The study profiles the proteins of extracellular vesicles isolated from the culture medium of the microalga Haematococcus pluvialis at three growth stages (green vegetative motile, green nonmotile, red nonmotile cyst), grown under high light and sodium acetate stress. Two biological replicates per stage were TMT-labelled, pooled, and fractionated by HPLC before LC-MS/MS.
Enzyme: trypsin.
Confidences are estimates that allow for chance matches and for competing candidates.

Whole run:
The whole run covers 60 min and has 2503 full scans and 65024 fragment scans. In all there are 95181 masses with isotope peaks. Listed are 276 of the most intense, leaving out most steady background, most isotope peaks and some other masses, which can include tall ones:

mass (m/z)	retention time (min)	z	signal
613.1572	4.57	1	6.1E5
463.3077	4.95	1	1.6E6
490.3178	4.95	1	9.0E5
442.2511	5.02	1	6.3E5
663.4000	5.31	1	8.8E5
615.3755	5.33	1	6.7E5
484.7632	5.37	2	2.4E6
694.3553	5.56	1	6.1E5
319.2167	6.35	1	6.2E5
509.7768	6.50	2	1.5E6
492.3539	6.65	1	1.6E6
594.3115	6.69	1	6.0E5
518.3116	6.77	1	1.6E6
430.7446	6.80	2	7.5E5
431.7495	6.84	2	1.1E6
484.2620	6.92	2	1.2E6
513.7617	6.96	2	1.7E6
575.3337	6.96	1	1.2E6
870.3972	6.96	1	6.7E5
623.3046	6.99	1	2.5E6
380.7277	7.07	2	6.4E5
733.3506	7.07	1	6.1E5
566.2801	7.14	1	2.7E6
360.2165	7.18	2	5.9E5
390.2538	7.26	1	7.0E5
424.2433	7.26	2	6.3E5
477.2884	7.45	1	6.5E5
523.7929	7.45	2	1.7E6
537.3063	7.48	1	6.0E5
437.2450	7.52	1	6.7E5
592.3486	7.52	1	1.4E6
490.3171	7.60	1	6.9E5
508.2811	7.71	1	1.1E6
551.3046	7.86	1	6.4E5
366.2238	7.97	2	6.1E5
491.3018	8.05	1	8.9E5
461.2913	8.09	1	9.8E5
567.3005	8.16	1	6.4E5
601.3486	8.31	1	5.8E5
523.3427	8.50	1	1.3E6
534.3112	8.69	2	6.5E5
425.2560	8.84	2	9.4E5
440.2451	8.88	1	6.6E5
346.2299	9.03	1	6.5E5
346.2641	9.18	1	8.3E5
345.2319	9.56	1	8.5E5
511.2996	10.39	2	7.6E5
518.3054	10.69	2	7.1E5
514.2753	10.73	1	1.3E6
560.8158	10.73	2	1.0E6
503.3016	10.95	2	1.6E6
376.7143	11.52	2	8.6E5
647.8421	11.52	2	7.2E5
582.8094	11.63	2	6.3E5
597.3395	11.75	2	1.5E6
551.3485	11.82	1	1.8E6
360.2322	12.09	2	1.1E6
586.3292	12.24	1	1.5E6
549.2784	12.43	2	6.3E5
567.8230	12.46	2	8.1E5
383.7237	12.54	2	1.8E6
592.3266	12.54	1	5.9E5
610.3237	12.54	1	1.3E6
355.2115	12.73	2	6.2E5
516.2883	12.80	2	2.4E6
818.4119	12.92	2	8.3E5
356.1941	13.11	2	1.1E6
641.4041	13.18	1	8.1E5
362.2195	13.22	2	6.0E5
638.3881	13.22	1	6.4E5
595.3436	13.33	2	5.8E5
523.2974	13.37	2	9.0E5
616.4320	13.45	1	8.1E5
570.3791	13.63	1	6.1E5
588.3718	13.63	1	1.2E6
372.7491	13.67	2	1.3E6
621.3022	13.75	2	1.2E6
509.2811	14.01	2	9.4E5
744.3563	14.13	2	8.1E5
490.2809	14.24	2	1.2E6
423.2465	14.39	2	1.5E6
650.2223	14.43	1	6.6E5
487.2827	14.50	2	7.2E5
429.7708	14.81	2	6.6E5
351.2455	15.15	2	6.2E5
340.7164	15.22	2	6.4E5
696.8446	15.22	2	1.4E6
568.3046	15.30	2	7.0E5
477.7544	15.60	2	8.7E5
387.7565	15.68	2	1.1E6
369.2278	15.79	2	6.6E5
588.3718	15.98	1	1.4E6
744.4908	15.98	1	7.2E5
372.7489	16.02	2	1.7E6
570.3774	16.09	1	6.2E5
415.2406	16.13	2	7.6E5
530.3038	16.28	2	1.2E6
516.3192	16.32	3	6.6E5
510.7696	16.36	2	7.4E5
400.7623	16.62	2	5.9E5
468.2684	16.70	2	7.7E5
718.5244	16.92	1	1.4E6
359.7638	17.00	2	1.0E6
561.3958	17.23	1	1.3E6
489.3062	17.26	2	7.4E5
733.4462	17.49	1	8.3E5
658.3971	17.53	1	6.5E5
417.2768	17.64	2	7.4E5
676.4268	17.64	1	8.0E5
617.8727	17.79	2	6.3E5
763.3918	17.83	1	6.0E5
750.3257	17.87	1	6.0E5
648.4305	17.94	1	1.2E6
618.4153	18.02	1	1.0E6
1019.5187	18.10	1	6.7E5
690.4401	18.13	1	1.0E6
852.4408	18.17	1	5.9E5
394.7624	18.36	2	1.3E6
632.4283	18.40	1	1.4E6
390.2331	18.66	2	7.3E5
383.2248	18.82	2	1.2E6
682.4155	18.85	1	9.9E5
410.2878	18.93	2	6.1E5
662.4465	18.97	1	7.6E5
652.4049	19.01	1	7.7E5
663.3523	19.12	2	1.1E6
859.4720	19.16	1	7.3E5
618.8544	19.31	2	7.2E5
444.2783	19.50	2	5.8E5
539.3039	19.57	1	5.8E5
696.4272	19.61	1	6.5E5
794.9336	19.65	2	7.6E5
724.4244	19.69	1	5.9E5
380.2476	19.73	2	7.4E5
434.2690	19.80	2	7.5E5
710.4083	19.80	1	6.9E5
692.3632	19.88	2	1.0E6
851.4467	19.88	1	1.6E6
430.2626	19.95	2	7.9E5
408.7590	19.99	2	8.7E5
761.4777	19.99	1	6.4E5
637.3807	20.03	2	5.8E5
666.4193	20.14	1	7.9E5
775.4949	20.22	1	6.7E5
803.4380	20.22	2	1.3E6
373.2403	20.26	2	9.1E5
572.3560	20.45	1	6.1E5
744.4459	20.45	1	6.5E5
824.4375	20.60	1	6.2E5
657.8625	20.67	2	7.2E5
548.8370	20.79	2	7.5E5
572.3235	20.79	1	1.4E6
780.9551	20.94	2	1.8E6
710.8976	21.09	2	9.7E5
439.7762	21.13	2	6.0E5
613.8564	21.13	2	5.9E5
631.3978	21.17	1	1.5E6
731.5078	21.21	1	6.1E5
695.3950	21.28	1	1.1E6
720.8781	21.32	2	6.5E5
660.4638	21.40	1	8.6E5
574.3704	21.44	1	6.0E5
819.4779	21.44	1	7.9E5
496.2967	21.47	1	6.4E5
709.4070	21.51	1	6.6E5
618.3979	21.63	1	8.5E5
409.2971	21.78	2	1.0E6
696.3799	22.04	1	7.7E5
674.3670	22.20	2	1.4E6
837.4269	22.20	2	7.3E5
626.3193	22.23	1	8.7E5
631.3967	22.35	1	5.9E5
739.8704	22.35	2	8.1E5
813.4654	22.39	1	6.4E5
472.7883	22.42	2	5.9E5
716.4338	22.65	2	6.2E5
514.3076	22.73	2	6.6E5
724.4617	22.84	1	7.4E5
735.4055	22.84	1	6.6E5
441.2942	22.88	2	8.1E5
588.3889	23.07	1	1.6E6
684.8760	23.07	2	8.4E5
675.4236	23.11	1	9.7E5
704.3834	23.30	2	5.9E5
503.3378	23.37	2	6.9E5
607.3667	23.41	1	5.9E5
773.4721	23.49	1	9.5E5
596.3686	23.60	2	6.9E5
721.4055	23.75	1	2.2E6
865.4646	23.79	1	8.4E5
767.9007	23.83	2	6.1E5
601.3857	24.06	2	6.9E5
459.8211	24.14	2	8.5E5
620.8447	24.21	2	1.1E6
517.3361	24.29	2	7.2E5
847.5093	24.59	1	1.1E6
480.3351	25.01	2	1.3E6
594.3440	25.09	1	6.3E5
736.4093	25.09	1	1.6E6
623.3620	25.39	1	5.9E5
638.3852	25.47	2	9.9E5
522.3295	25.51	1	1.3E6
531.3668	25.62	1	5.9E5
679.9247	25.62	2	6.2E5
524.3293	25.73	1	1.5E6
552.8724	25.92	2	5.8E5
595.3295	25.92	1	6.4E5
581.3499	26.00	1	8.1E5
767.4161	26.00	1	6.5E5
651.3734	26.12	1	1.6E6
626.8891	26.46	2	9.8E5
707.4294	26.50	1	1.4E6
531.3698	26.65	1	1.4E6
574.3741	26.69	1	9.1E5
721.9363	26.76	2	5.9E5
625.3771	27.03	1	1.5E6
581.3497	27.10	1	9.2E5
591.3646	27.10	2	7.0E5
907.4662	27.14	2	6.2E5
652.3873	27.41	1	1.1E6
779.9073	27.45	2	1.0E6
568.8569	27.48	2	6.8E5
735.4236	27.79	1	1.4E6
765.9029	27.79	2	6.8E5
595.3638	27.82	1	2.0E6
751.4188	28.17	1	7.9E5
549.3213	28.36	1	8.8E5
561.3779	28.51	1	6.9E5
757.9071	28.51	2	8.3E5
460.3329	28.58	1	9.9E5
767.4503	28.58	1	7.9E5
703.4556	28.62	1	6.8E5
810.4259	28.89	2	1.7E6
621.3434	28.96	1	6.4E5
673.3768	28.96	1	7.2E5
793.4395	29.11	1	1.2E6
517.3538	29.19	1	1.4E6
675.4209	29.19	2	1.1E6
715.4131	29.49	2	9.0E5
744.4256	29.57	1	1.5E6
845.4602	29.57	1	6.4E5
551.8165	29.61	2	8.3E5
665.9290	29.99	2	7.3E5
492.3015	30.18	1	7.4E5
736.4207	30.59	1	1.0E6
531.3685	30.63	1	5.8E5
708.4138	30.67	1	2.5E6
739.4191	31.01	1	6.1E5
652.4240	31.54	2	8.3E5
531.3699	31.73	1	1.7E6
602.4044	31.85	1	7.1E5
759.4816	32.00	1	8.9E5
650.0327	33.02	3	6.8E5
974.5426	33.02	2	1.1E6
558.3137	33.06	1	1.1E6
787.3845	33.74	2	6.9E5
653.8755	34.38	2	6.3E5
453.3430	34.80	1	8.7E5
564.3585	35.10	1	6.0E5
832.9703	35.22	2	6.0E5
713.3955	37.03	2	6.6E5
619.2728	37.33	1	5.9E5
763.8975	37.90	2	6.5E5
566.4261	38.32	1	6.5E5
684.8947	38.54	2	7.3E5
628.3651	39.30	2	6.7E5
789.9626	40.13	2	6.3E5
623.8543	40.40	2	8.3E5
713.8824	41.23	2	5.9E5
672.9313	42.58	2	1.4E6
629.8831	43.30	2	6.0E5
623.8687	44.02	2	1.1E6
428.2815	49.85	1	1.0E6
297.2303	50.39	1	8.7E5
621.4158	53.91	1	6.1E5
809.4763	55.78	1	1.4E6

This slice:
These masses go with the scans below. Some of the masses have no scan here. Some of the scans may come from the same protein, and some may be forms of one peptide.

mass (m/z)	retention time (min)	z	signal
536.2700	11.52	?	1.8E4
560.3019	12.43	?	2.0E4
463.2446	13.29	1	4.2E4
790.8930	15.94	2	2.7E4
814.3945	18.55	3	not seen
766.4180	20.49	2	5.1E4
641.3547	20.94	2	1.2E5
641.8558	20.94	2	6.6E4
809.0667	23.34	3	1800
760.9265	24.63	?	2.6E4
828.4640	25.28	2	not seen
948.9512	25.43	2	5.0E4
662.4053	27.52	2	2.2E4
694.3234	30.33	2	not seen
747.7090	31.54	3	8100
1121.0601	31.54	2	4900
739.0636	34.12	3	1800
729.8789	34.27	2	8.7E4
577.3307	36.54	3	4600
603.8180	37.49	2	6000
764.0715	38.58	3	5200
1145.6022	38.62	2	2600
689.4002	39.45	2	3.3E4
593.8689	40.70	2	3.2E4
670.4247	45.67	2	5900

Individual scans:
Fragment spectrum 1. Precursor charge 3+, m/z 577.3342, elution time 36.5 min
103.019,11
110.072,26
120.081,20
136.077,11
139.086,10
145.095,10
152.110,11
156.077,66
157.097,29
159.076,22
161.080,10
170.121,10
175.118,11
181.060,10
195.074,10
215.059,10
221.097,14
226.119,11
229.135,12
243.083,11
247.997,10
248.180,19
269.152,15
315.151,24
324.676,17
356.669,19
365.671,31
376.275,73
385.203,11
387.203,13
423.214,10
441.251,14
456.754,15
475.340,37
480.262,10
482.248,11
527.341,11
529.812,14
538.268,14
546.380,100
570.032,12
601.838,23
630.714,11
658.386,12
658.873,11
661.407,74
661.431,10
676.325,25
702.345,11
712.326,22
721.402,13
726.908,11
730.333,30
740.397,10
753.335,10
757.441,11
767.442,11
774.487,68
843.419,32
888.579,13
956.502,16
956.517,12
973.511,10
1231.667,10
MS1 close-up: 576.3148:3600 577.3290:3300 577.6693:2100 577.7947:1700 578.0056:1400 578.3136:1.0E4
Annotated peaks: 376.275 y1 +K[TMT6plex]; 475.340 y2 +V; 546.380 y3 +A; 661.407 y4 +D; 774.487 y5 +L; 482.248 b2 +[TMT6plex]-HD; 315.151 b3 2+ +M[Oxidation]; 730.333 b4 +T; 365.671 b4 2+; 843.419 b5 +L; 956.502 b6 +L; 712.326 b4-H2O; 356.669 b4-H2O 2+; 110.072 immonium H
Rank 1: [TMT6plex]-HDM[Oxidation]TLLLDAVK[TMT6plex]
Reliability: 99%

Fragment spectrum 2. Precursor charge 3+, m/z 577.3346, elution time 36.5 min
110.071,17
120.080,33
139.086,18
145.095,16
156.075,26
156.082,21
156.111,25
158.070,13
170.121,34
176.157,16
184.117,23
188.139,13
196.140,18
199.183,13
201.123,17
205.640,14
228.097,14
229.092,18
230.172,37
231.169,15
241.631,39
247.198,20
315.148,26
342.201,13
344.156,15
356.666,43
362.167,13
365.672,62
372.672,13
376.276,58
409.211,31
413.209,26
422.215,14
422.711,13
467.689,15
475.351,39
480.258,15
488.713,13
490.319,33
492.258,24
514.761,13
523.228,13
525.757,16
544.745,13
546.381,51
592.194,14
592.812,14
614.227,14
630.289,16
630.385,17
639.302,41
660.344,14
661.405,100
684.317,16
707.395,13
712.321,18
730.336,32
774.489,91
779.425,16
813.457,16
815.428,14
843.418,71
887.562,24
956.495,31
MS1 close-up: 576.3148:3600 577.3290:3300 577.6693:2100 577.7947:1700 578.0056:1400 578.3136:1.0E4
Same precursor as scan 1 and at about the same time. Recurring here: that scan's b4 2+, b5, b6, y1, y2, y3, y4 and y5.
Annotated peaks: 376.276 y1 +K[TMT6plex]; 475.351 y2 +V; 546.381 y3 +A; 661.405 y4 +D; 774.489 y5 +L; 887.562 y6 +L; 184.117 b1 2+ +[TMT6plex]-H; 241.631 b2 2+ +D; 315.148 b3 2+ +M[Oxidation]; 730.336 b4 +T; 365.672 b4 2+; 843.418 b5 +L; 422.215 b5 2+; 956.495 b6 +L; 592.812 b8 2+ +LD; 712.321 b4-H2O; 356.666 b4-H2O 2+; 779.425 b5-CH4SO; 413.209 b5-H2O 2+; 815.428 a5; 342.201 LLD internal; 110.071 immonium H; 230.172 cleaved tag
Rank 1: [TMT6plex]-HDM[Oxidation]TLLLDAVK[TMT6plex]
Reliability: 99%

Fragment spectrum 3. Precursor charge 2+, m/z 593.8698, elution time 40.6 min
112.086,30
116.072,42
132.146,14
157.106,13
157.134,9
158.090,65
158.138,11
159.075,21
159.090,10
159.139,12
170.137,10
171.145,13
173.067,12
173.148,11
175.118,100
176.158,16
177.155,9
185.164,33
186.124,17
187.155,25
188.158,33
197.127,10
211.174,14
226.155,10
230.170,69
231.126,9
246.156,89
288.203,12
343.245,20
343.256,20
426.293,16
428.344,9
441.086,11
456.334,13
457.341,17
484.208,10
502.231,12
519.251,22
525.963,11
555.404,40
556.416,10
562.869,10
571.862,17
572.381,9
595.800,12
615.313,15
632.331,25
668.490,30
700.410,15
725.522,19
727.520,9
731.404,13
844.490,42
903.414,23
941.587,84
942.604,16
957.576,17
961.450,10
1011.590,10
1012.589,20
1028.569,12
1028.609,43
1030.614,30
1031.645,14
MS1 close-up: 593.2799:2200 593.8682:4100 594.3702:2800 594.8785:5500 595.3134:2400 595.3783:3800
Annotated peaks: 175.118 y1 +R; 246.156 y2 +A; 519.251 y5 +GTD; 632.331 y6 +L; 731.404 y7 +V; 844.490 y8 +L; 343.256 b1 +[TMT6plex]-L; 456.334 b2 +L; 555.404 b3 +V; 668.490 b4 +L; 725.522 b5 +G; 941.587 b7 +TD; 158.090 y1-NH3; 502.231 y5-NH3; 615.313 y6-NH3; 428.344 a2; 159.075 GT internal; 112.086 immonium R-NH3; 230.170 cleaved tag
Rank 1: [TMT6plex]-LLVLGTDAR
Reliability: 99%

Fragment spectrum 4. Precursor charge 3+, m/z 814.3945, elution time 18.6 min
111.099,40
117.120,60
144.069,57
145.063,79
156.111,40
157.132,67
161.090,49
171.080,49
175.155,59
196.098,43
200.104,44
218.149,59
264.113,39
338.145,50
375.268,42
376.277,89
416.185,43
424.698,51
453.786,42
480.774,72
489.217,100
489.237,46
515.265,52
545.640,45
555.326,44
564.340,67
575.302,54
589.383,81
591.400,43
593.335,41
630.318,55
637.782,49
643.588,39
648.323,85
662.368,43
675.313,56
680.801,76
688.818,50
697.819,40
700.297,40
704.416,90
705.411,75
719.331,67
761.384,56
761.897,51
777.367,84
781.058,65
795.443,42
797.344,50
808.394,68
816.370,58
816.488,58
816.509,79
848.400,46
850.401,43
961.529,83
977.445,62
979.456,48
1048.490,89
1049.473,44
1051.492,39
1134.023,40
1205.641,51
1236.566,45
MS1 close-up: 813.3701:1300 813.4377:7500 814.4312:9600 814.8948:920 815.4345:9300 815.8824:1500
Annotated peaks: 376.277 y1 +K[TMT6plex]; 589.383 y3 +NV; 704.416 y4 +D; 480.774 y7 2+ +GAQ; 1205.641 y10 +GTS; 648.323 b4; 777.367 b5 +E; 848.400 b6 +A; 977.445 b7 +E; 1048.490 b8 +A; 1236.566 b10 +ST; 630.318 b4-H2O; 808.394 prec-H2O 3+
Rank 1: [TMT6plex]-M[Oxidation]AAEEAEASTGTSGAQDNVK[TMT6plex]
Reliability: 99%

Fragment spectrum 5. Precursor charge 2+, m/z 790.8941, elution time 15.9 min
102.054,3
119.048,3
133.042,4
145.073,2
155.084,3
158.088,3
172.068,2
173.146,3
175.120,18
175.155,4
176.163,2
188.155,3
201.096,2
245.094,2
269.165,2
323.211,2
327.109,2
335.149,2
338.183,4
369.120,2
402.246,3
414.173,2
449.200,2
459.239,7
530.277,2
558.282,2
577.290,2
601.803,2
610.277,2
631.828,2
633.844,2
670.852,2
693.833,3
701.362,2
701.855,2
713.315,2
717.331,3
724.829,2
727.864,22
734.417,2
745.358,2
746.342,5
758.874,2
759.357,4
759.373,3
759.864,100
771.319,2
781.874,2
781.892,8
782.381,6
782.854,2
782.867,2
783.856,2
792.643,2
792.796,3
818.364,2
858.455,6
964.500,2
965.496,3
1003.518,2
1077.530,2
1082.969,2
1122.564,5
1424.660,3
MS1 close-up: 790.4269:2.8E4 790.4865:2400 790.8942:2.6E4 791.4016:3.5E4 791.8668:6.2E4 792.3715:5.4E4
Annotated peaks: 175.120 y1 +R; 338.183 y2 +Y; 964.500 y7; 1122.564 y9 +SA; 459.239 b2 +[TMT6plex]-ND; 745.358 b5 +SAQ; 858.455 b6 +L; 610.277 y10-H2O 2+; 781.892 prec-H2O 2+; 782.381 prec-NH3 2+; 102.054 immonium E
Rank 1: [TMT6plex]-NDSAQLQQEYR
Reliability: 70%
Alternatives: other, 30%

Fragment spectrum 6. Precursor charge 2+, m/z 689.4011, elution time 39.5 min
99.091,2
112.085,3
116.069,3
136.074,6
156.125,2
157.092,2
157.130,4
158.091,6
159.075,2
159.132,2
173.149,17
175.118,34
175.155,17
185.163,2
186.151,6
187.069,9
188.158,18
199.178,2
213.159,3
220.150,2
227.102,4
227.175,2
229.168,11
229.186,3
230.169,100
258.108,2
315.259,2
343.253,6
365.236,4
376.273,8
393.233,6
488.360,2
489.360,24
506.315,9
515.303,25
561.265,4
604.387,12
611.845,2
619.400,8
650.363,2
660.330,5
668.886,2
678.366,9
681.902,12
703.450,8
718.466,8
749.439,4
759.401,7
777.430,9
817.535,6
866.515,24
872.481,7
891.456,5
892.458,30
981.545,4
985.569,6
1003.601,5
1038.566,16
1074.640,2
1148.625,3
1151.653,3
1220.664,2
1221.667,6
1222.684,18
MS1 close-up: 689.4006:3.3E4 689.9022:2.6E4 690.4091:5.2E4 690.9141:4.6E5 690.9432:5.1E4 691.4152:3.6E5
Annotated peaks: 175.118 y1 +R; 561.265 y5; 660.330 y6 +V; 759.401 y7 +V; 872.481 y8 +L; 985.569 y9 +I; 393.233 b1 +[TMT6plex]-Y; 506.315 b2 +I; 619.400 b3 +L; 718.466 b4 +V; 817.535 b5 +V; 1003.601 b7 +GE; 1074.640 b8 +A; 158.091 y1-NH3; 365.236 a1; 258.108 GEA internal; 136.074 immonium Y; 230.169 cleaved tag
Rank 1: [TMT6plex]-YILVVGEAER
Reliability: 99%

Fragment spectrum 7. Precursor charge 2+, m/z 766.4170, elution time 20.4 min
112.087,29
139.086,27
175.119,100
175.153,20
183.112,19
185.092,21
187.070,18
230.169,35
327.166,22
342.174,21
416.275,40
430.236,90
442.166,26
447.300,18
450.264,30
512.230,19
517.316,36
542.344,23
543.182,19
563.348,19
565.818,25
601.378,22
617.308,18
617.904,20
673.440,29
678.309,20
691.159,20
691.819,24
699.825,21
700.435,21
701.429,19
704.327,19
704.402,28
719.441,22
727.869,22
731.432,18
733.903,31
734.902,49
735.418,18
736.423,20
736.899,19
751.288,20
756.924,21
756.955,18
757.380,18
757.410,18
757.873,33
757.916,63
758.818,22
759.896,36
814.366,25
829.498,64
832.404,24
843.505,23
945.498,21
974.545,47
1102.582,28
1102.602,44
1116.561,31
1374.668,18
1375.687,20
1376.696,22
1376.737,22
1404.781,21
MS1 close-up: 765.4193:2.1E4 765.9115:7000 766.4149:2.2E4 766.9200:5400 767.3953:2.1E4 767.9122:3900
Annotated peaks: 175.119 y1 +R; 430.236 y4 +PSA; 1116.561 y11; 416.275 b2 +[TMT6plex]-SV; 517.316 b3 +T; 701.429 b5 +AL; 829.498 b6 +Q; 1102.602 b9 +SGE; 814.366 y8-NH3; 673.440 a5; 757.410 prec-H2O 2+; 757.916 prec-NH3 2+; 112.087 immonium R-NH3; 230.169 cleaved tag
Rank 1: [TMT6plex]-SVTALQSGEPSAR
Reliability: 99%

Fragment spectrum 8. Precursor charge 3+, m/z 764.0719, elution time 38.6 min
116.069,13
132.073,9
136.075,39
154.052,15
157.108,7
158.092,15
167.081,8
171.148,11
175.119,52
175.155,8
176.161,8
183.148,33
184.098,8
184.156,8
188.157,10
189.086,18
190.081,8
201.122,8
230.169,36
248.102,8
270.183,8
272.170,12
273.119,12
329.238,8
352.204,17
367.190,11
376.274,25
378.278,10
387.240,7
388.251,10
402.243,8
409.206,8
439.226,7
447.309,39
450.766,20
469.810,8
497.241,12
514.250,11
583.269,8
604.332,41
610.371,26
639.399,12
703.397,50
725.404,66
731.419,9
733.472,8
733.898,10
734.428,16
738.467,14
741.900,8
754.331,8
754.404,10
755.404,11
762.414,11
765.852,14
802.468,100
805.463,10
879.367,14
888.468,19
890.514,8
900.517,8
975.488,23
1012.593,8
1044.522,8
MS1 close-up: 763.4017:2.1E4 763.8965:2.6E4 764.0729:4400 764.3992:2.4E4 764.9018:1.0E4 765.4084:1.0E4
Annotated peaks: 376.274 y1 +K[TMT6plex]; 447.309 y2 +A; 610.371 y3 +Y; 725.404 y4 +D; 888.468 y5 +Y; 975.488 y6 +S; 604.332 b3 +[TMT6plex]-QVM[Oxidation]; 703.397 b4 +V; 802.468 b5 +V; 1012.593 b7 +PI; 1044.522 y7-H2O; 639.399 b4-CH4SO; 738.467 b5-CH4SO; 201.122 IS internal; 514.250 PISES internal; 136.075 immonium Y; 230.169 cleaved tag
Rank 1: [TMT6plex]-QVM[Oxidation]VVPISESSYDYAK[TMT6plex]
Reliability: 98%

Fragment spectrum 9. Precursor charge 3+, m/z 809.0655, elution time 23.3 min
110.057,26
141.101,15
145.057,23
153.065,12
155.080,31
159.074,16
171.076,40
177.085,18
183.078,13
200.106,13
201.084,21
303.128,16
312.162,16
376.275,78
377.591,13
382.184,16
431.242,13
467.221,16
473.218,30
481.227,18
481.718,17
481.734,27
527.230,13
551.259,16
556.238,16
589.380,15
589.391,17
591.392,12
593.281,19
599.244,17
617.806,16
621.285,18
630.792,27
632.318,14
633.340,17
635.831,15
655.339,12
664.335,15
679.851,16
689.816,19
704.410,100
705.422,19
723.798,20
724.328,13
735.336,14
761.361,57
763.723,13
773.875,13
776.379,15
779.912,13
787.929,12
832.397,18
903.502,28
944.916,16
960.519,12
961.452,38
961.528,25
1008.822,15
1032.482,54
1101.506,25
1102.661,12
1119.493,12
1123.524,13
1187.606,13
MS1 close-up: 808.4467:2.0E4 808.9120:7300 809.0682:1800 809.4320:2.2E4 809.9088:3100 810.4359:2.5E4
Relative to scan 4, this peptide measures about 15.99 Da lighter. Shared peaks include that scan's y1, y3 and y4. Shifted by that mass: scan 4's b5 to 761.361, b6 to 832.397, b7 to 961.452, b8 to 1032.482.
Annotated peaks: 376.275 y1 +K[TMT6plex]; 589.391 y3 +NV; 704.410 y4 +D; 903.502 y6 +AQ; 960.519 y7 +G; 632.318 b4; 761.361 b5 +E; 832.397 b6 +A; 961.452 b7 +E; 1032.482 b8 +A; 1119.493 b9 +S; 1187.606 y10-H2O; 1101.506 b9-H2O; 303.128 GTSG internal
Rank 1: [TMT6plex]-MAAEEAEASTGTSGAQDNVK[TMT6plex]
Reliability: 99%

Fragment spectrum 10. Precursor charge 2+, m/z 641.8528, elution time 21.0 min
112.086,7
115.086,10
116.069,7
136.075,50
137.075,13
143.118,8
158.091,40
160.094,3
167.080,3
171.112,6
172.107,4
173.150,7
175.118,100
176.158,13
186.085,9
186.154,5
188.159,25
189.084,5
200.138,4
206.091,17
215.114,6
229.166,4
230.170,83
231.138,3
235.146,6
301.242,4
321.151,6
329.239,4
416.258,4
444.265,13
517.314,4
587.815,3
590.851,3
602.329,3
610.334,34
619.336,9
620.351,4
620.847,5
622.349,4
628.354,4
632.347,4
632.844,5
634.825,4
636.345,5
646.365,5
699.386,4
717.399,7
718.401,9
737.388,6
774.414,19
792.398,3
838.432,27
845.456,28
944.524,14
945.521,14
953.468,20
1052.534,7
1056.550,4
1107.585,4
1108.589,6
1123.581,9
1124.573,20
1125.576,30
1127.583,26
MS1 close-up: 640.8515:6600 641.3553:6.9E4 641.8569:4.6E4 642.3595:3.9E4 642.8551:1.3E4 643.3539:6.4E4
Annotated peaks: 175.118 y1 +R; 636.345 y6; 737.388 y7 +T; 838.432 y8 +T; 953.468 y9 +D; 329.239 b1 +[TMT6plex]-V; 444.265 b2 +D; 646.365 b4 +TT; 717.399 b5 +A; 774.414 b6 +G; 845.456 b7 +A; 944.524 b8 +V; 1107.585 b9 +Y; 158.091 y1-NH3; 321.151 y2-NH3; 628.354 b4-H2O; 699.386 b5-H2O; 301.242 a1; 517.314 a3; 632.347 prec-H2O 2+; 632.844 prec-NH3 2+; 143.118 AV-CO internal; 171.112 AV internal; 112.086 immonium R-NH3; 136.075 immonium Y; 230.170 cleaved tag; 718.401 b5 isotope; 945.521 b8 isotope; 1108.589 b9 isotope
Rank 1: [TMT6plex]-VDTTAGAVYR picked at isotope +1
Reliability: 99%

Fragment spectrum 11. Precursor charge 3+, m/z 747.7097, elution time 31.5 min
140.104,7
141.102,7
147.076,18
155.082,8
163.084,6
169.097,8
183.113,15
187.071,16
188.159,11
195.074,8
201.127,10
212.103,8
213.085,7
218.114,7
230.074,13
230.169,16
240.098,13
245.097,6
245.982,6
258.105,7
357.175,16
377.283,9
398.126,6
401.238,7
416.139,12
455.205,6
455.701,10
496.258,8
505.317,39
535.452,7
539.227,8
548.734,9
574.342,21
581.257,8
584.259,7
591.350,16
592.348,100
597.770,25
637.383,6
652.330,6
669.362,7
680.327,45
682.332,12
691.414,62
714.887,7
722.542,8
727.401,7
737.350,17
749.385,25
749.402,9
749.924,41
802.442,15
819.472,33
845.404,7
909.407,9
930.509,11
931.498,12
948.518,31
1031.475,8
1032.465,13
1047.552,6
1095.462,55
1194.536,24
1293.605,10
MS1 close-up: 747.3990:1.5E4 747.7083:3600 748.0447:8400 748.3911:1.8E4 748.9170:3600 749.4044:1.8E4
Annotated peaks: 505.317 y2 +EK[TMT6plex]; 592.348 y3 +S; 691.414 y4 +V; 819.472 y5 +Q; 948.518 y6 +E; 581.257 b3 +[TMT6plex]-M[Oxidation]M[Oxidation]G; 680.327 b4 +V; 737.350 b5 +G; 909.407 b7 +GD; 1095.462 b9 +AD; 1194.536 b10 +V; 1293.605 b11 +V; 574.342 y3-H2O; 802.442 y5-NH3; 401.238 y5-H2O 2+; 930.509 y6-H2O; 931.498 y6-NH3; 845.404 b7-CH4SO; 652.330 a4; 187.071 DA internal; 230.074 GGD internal; 357.175 VEQ internal; 230.169 cleaved tag
Rank 1: [TMT6plex]-M[Oxidation]M[Oxidation]GVGGDADVVEQVSEK[TMT6plex]
Reliability: 99%

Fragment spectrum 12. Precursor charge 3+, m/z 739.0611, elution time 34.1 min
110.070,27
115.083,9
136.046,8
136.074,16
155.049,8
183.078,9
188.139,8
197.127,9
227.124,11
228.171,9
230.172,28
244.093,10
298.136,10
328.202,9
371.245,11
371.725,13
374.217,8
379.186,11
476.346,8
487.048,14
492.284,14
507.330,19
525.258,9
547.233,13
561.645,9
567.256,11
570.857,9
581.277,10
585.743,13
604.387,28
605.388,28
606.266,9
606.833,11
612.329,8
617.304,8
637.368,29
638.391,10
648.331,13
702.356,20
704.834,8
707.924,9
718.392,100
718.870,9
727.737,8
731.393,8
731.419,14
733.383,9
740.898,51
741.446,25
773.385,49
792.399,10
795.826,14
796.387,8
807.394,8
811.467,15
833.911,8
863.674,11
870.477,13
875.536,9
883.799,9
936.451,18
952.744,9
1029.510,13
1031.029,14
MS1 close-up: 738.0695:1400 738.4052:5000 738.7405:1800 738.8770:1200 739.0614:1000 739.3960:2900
Annotated peaks: 604.387 y3 +EVK[TMT6plex]; 741.446 y4 +H; 870.477 y5 +E; 492.284 y6 2+ +L; 702.356 b4; 773.385 b5 +A; 936.451 b6 +Y; 733.383 prec-NH3 3+; 110.070 immonium H; 136.074 immonium Y; 230.172 cleaved tag
Rank 1: [TMT6plex]-DEVEAYPQALEHEVK[TMT6plex]
Reliability: 99%

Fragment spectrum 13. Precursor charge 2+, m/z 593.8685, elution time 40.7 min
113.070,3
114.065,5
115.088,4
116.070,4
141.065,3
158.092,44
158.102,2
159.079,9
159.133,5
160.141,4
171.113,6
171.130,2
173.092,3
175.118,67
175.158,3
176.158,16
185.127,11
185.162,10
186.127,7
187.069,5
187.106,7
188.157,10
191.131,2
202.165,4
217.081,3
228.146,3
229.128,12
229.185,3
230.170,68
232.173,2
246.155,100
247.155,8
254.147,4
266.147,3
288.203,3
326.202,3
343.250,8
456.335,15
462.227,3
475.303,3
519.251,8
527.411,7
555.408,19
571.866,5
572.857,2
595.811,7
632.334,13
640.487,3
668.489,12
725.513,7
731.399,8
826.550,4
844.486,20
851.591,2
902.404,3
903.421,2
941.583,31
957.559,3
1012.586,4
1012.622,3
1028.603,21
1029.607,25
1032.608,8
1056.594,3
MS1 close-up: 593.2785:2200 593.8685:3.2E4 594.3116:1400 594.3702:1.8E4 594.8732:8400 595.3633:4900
Same precursor as scan 3 and at about the same time. The peaks in common include that scan's b5, b7, y1, y2, y5, y6, y7 and y8.
Annotated peaks: 175.118 y1 +R; 246.155 y2 +A; 462.227 y4 +TD; 519.251 y5 +G; 632.334 y6 +L; 731.399 y7 +V; 844.486 y8 +L; 343.250 b1 +[TMT6plex]-L; 456.335 b2 +L; 555.408 b3 +V; 668.489 b4 +L; 725.513 b5 +G; 826.550 b6 +T; 941.583 b7 +D; 1012.622 b8 +A; 158.092 y1-NH3; 228.146 y2-H2O; 229.128 y2-NH3; 527.411 a3; 171.113 LG internal; 187.069 DA internal; 217.081 TD internal; 230.170 cleaved tag
Rank 1: [TMT6plex]-LLVLGTDAR
Reliability: 99%

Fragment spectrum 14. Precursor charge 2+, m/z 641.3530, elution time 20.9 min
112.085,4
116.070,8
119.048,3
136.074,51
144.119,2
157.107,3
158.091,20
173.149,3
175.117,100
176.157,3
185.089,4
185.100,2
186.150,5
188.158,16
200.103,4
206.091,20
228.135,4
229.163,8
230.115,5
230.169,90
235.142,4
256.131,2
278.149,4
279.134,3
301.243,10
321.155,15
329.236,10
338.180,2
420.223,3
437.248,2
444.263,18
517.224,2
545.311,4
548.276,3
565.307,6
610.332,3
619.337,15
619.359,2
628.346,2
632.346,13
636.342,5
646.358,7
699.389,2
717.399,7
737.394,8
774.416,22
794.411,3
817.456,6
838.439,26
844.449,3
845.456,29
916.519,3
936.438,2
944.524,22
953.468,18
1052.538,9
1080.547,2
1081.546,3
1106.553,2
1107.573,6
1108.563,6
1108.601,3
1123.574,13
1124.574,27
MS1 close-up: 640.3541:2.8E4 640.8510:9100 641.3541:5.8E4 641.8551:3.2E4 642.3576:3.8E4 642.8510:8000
Annotated peaks: 175.117 y1 +R; 338.180 y2 +Y; 437.248 y3 +V; 565.307 y5 +GA; 636.342 y6 +A; 737.394 y7 +T; 838.439 y8 +T; 953.468 y9 +D; 329.236 b1 +[TMT6plex]-V; 444.263 b2 +D; 545.311 b3 +T; 646.358 b4 +T; 717.399 b5 +A; 774.416 b6 +G; 845.456 b7 +A; 944.524 b8 +V; 1107.573 b9 +Y; 157.107 y1-H2O; 158.091 y1-NH3; 321.155 y2-NH3; 420.223 y3-NH3; 548.276 y5-NH3; 936.438 y9-NH3; 628.346 b4-H2O; 699.389 b5-H2O; 301.243 a1; 817.456 a7; 632.346 prec-H2O 2+; 200.103 AGA internal; 228.135 GAV internal; 136.074 immonium Y; 230.169 cleaved tag
Rank 1: [TMT6plex]-VDTTAGAVYR
Reliability: 99%

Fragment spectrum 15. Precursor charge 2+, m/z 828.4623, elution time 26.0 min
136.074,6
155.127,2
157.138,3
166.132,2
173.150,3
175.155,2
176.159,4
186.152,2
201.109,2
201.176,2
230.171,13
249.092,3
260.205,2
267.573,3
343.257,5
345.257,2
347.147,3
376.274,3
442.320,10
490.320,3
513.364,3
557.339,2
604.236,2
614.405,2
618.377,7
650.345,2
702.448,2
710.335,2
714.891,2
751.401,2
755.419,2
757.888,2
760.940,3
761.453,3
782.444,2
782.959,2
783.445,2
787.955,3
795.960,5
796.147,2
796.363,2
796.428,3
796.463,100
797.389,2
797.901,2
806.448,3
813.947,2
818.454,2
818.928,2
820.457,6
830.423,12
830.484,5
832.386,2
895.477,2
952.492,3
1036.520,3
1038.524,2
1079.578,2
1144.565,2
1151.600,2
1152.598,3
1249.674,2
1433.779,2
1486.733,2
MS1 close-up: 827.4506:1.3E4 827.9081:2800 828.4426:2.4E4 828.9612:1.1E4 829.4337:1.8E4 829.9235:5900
Annotated peaks: 376.274 y1 +K[TMT6plex]; 490.320 y2 +N; 618.377 y3 +Q; 895.477 y5 +NY; 343.257 b1 +[TMT6plex]-L; 442.320 b2 +V; 513.364 b3 +A; 614.405 b4 +T; 761.453 b5 +M[Oxidation]; 1249.674 y9-CH4SO; 796.463 prec-CH4SO 2+; 136.074 immonium Y; 230.171 cleaved tag
Rank 1: [TMT6plex]-LVATM[Oxidation]NYQNK[TMT6plex]
Reliability: 99%

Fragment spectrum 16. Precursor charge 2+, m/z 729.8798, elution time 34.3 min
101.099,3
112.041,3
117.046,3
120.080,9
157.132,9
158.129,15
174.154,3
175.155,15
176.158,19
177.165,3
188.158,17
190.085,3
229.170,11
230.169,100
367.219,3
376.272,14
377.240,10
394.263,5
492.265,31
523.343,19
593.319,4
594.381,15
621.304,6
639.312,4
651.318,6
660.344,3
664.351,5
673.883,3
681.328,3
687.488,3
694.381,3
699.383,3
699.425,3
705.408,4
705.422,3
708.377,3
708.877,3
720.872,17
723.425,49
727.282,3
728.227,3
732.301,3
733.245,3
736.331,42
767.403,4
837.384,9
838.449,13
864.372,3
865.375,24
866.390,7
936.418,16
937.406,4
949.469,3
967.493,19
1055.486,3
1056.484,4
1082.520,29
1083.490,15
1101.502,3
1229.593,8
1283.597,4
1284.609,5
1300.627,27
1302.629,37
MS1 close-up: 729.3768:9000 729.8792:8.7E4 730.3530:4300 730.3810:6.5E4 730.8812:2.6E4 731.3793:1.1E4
Annotated peaks: 376.272 y1 +K[TMT6plex]; 523.343 y2 +F; 594.381 y3 +A; 723.425 y4 +E; 838.449 y5 +D; 967.493 y6 +E; 1082.520 y7 +D; 377.240 b1 +[TMT6plex]-F; 492.265 b2 +D; 621.304 b3 +E; 736.331 b4 +D; 865.375 b5 +E; 936.418 b6 +A; 1083.490 b7 +F; 705.408 y4-H2O; 949.469 y6-H2O; 593.319 a3; 837.384 a5; 1055.486 a7; 720.872 prec-H2O 2+; 120.080 immonium F; 230.169 cleaved tag
Rank 1: [TMT6plex]-FDEDEAFK[TMT6plex]
Reliability: 99%

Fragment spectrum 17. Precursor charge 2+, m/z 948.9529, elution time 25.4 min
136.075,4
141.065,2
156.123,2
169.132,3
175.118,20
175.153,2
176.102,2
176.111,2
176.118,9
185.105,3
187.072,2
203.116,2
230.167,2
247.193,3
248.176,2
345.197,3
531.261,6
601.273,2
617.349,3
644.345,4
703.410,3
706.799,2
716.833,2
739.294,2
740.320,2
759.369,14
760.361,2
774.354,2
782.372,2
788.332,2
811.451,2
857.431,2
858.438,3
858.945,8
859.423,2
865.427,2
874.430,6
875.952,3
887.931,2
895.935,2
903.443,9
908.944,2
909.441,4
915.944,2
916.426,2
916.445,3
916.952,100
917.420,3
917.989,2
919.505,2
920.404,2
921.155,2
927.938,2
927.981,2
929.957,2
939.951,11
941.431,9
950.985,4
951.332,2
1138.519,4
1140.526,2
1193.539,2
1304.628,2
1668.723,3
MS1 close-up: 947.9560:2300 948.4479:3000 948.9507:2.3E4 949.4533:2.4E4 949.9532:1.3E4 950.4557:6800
Annotated peaks: 175.118 y1 +R; 703.410 y6; 1138.519 y9 +M[Oxidation]C[Carbamidomethyl]Q; 345.197 b1 +[TMT6plex]-D; 531.261 b3 +GE; 644.345 b4 +L; 759.369 b5 +D; 916.952 prec-CH4SO 2+; 939.951 prec-H2O 2+
Rank 1: [TMT6plex]-DGELDM[Oxidation]C[Carbamidomethyl]QSNTIIR
Reliability: 90%

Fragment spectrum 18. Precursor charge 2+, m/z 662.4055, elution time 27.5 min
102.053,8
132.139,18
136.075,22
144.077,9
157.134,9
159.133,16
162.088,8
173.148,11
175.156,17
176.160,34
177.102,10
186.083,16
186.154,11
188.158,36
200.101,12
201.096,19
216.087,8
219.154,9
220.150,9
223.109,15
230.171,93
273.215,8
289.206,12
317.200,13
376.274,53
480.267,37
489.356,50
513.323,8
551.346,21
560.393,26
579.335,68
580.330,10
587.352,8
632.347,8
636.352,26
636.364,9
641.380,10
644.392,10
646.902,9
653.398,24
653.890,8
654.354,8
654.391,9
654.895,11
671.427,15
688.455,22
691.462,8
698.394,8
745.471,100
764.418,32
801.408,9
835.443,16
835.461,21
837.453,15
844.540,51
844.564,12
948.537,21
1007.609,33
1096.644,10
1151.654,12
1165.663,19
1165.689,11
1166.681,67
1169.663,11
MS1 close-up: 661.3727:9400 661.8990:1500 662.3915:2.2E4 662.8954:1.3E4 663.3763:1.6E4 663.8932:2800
Annotated peaks: 376.274 y1 +K[TMT6plex]; 489.356 y2 +L; 560.393 y3 +A; 688.455 y4 +Q; 745.471 y5 +G; 844.540 y6 +V; 1007.609 y7 +Y; 317.200 b1 +[TMT6plex]-S; 480.267 b2 +Y; 579.335 b3 +V; 636.352 b4 +G; 764.418 b5 +Q; 835.443 b6 +A; 948.537 b7 +L; 671.427 y4-NH3; 289.206 a1; 551.346 a3; 653.398 prec-H2O 2+; 653.890 prec-NH3 2+; 200.101 QA internal; 136.075 immonium Y; 230.171 cleaved tag; 654.391 prec-NH3 2+ isotope; 654.895 prec-NH3 2+ 2nd isotope
Rank 1: [TMT6plex]-SYVGQALK[TMT6plex]
Reliability: 99%

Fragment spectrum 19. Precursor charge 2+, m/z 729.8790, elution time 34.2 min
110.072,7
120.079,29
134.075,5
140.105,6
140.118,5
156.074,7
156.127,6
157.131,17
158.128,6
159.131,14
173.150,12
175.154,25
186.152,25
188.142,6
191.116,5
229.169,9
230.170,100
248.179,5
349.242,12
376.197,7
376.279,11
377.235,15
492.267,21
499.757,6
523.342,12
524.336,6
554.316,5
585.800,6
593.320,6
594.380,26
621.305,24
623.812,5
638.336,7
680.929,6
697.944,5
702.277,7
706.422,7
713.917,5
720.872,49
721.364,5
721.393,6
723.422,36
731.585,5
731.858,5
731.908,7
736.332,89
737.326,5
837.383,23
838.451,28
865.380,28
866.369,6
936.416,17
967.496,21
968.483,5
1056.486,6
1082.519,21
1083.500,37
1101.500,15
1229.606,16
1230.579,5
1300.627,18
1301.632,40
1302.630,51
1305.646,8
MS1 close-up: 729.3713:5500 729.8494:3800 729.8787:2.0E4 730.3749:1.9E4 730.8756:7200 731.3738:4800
Same precursor as scan 16 and at about the same time. The peaks in common include that scan's b7, y1, y2, y3, y4, y5, y6 and y7.
Annotated peaks: 376.279 y1 +K[TMT6plex]; 523.342 y2 +F; 594.380 y3 +A; 723.422 y4 +E; 838.451 y5 +D; 967.496 y6 +E; 1082.519 y7 +D; 377.235 b1 +[TMT6plex]-F; 492.267 b2 +D; 621.305 b3 +E; 736.332 b4 +D; 865.380 b5 +E; 936.416 b6 +A; 1083.500 b7 +F; 349.242 a1; 593.320 a3; 837.383 a5; 720.872 prec-H2O 2+; 721.364 prec-NH3 2+; 120.079 immonium F; 230.170 cleaved tag
Rank 1: [TMT6plex]-FDEDEAFK[TMT6plex]
Reliability: 99%

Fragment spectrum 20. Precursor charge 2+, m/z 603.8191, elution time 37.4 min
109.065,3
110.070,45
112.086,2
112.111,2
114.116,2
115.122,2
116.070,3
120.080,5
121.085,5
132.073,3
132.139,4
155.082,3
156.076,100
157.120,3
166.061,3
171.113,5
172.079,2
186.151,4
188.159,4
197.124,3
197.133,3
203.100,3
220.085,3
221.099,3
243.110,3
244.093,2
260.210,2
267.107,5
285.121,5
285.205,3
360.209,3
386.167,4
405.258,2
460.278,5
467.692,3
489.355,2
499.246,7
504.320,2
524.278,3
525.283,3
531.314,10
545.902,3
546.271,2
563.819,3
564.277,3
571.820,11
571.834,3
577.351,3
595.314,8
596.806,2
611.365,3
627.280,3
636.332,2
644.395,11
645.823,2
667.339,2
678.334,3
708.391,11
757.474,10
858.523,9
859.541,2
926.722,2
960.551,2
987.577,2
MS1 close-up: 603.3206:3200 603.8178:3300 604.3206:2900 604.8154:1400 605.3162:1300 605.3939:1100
Annotated peaks: 156.076 y1 +H; 285.121 y2 +E; 386.167 y3 +T; 499.246 y4 +L; 524.278 b2 +[TMT6plex]-M[Oxidation]F; 595.314 b3 +A; 708.391 b4 +I; 267.107 y2-H2O; 460.278 b2-CH4SO; 531.314 b3-CH4SO; 644.395 b4-CH4SO; 858.523 b6-CH4SO; 987.577 b7-CH4SO; 571.820 prec-CH4SO 2+; 110.070 immonium H; 120.080 immonium F
Rank 1: [TMT6plex]-M[Oxidation]FAILTEH
Reliability: 99%

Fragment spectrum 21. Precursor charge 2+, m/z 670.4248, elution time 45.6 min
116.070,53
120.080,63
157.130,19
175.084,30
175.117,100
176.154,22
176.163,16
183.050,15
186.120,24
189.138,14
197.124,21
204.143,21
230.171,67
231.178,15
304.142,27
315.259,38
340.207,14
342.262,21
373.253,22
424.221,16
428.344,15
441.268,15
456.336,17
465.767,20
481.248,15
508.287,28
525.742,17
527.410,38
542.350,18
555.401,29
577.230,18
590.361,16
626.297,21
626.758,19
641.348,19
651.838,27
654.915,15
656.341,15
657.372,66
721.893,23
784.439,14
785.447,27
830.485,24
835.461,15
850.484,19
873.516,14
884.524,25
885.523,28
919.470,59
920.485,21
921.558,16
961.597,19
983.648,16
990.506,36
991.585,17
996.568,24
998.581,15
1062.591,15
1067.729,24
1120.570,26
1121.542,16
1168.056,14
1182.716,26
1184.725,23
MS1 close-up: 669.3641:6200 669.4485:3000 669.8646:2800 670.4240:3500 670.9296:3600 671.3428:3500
Annotated peaks: 175.117 y1 +R; 373.253 y3 +VV; 785.447 y7; 884.524 y8 +V; 456.336 b2 +[TMT6plex]-IL; 555.401 b3 +V; 315.259 a1; 428.344 a2; 527.410 a3; 230.171 cleaved tag; 885.523 y8 isotope
Rank 1: [TMT6plex]-ILVPTVDVVR
Reliability: 90%

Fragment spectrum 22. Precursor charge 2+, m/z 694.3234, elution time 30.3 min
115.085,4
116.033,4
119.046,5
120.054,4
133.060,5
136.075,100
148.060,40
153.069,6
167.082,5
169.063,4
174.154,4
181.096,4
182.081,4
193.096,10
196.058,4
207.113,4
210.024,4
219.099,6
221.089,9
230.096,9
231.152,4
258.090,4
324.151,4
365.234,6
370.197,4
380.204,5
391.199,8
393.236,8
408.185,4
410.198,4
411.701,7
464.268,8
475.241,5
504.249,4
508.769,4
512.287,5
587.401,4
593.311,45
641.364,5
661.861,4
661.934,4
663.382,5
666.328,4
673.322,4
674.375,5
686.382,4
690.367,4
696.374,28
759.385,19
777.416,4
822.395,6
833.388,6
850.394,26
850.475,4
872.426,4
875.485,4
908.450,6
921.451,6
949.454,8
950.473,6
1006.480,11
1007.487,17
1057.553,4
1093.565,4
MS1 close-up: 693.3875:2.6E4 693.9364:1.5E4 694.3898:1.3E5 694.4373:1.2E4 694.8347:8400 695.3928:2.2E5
Annotated peaks: 148.060 y1 +E; 219.099 y2 +A; 393.236 b1 +[TMT6plex]-Y; 464.268 b2 +A; 593.311 b3 +E; 690.367 b4 +P; 850.394 b5 +C[Carbamidomethyl]; 949.454 b6 +V; 1006.480 b7 +G; 365.234 a1; 822.395 a5; 230.096 PC[Carbamidomethyl]-CO internal; 258.090 PC[Carbamidomethyl] internal; 391.199 VGYA internal; 136.075 immonium Y
Rank 1: [TMT6plex]-YAEPC[Carbamidomethyl]VGYAE
Reliability: 99%

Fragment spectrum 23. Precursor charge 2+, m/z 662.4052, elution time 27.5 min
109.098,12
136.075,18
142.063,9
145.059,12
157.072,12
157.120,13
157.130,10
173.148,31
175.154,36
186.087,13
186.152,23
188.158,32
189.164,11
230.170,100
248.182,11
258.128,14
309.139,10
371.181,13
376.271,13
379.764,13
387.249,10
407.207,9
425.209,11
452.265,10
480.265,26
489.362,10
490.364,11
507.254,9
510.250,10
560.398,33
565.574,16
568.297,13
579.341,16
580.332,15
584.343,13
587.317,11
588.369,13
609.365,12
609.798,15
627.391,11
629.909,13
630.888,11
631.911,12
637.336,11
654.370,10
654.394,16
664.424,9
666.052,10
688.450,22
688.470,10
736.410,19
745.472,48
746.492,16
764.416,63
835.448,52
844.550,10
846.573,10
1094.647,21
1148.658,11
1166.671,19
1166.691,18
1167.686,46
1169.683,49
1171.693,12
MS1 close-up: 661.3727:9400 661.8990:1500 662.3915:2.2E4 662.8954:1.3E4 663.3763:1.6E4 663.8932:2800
The same precursor as scan 18 and at about the same time. Recurring here: scan 18's b5, b6, y1, y2, y3, y4, y5 and y6.
Annotated peaks: 376.271 y1 +K[TMT6plex]; 489.362 y2 +L; 560.398 y3 +A; 688.450 y4 +Q; 745.472 y5 +G; 844.550 y6 +V; 480.265 b2 +[TMT6plex]-SY; 579.341 b3 +V; 764.416 b5 +GQ; 835.448 b6 +A; 452.265 a2; 136.075 immonium Y; 230.170 cleaved tag
Rank 1: [TMT6plex]-SYVGQALK[TMT6plex]
Reliability: 99%

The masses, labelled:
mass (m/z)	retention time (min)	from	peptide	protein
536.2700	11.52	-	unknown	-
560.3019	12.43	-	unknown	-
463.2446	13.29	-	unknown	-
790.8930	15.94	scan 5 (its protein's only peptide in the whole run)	[TMT6plex]-NDSAQLQQEYR (uncertain)	3'-5' exonuclease domain-containing protein (A0A699YNN8), if the peptide is right (rests on one peptide)
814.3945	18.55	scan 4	[TMT6plex]-M[Oxidation]AAEEAEASTGTSGAQDNVK[TMT6plex]	Uncharacterized protein (A0A699YDF7)
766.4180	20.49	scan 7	[TMT6plex]-SVTALQSGEPSAR	arginine--tRNA ligase (A0A699YST7)
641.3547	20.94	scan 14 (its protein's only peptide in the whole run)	[TMT6plex]-VDTTAGAVYR	Phospholipid-transporting ATPase (A0A699YX46) (rests on one peptide)
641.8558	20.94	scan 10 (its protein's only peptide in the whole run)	[TMT6plex]-VDTTAGAVYR picked at isotope +1	Phospholipid-transporting ATPase (A0A699YX46) (rests on one peptide)
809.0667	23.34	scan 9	[TMT6plex]-MAAEEAEASTGTSGAQDNVK[TMT6plex]	Uncharacterized protein (A0A699YDF7)
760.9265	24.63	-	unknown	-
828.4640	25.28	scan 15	[TMT6plex]-LVATM[Oxidation]NYQNK[TMT6plex]	Proteasome endopeptidase complex (A0A699ZJ11)
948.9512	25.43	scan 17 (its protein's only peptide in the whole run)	[TMT6plex]-DGELDM[Oxidation]C[Carbamidomethyl]QSNTIIR	glutathione transferase (A0A699ZFK8) (rests on one peptide)
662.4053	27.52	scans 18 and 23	[TMT6plex]-SYVGQALK[TMT6plex]	Uncharacterized protein (A0A699YDF7)
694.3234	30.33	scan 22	[TMT6plex]-YAEPC[Carbamidomethyl]VGYAE	Aamy domain-containing protein (A0A699YPS5)
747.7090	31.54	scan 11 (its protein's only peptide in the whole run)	[TMT6plex]-M[Oxidation]M[Oxidation]GVGGDADVVEQVSEK[TMT6plex]	Arsenite-stimulated ATPase (A0A699ZEJ5) (rests on one peptide)
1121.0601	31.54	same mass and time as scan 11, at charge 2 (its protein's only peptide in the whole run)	[TMT6plex]-M[Oxidation]M[Oxidation]GVGGDADVVEQVSEK[TMT6plex]	Arsenite-stimulated ATPase (A0A699ZEJ5) (rests on one peptide)
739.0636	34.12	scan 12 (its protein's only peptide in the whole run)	[TMT6plex]-DEVEAYPQALEHEVK[TMT6plex]	WD40 repeat-containing protein SMU1 (A0A699ZX20) (rests on one peptide)
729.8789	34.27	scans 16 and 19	[TMT6plex]-FDEDEAFK[TMT6plex]	arginine--tRNA ligase (A0A699YST7)
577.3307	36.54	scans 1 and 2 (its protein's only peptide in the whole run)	[TMT6plex]-HDM[Oxidation]TLLLDAVK[TMT6plex]	Nuclear pore localisation protein NPL4 C-terminal domain-containing protein (A0A699YP40) (rests on one peptide)
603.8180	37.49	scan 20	[TMT6plex]-M[Oxidation]FAILTEH	Anticodon-binding domain-containing protein (A0A699ZSB6)
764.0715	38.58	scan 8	[TMT6plex]-QVM[Oxidation]VVPISESSYDYAK[TMT6plex]	Anticodon-binding domain-containing protein (A0A699ZSB6)
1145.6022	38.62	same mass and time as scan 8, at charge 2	[TMT6plex]-QVM[Oxidation]VVPISESSYDYAK[TMT6plex]	Anticodon-binding domain-containing protein (A0A699ZSB6)
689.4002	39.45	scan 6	[TMT6plex]-YILVVGEAER	Anticodon-binding domain-containing protein (A0A699ZSB6)
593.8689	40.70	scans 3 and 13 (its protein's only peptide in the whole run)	[TMT6plex]-LLVLGTDAR	Protein HIRA (A0A699YU90) (rests on one peptide)
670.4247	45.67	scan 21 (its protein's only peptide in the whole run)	[TMT6plex]-ILVPTVDVVR	Dynein-1, subspecies f (A0A699YJ30) (rests on one peptide)

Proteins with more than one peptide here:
- Scans 4, 9, 18 and 23: 2 peptides of Uncharacterized protein (HaLaN_00440, A0A699YDF7, Haematococcus lacustris). These scans cover residues 197-204 and 273-292 of its 534 residues.
- Scans 6, 8 and 20: 3 peptides of Anticodon-binding domain-containing protein (HaLaN_23681, A0A699ZSB6, Haematococcus lacustris). These scans cover residues 21-28, 41-56 and 92-101 of its 108 residues.
- Scans 7, 16 and 19: 2 peptides of arginine--tRNA ligase (HaLaN_09114, A0A699YST7, Haematococcus lacustris). These scans cover residues 132-139 and 145-157 of its 229 residues.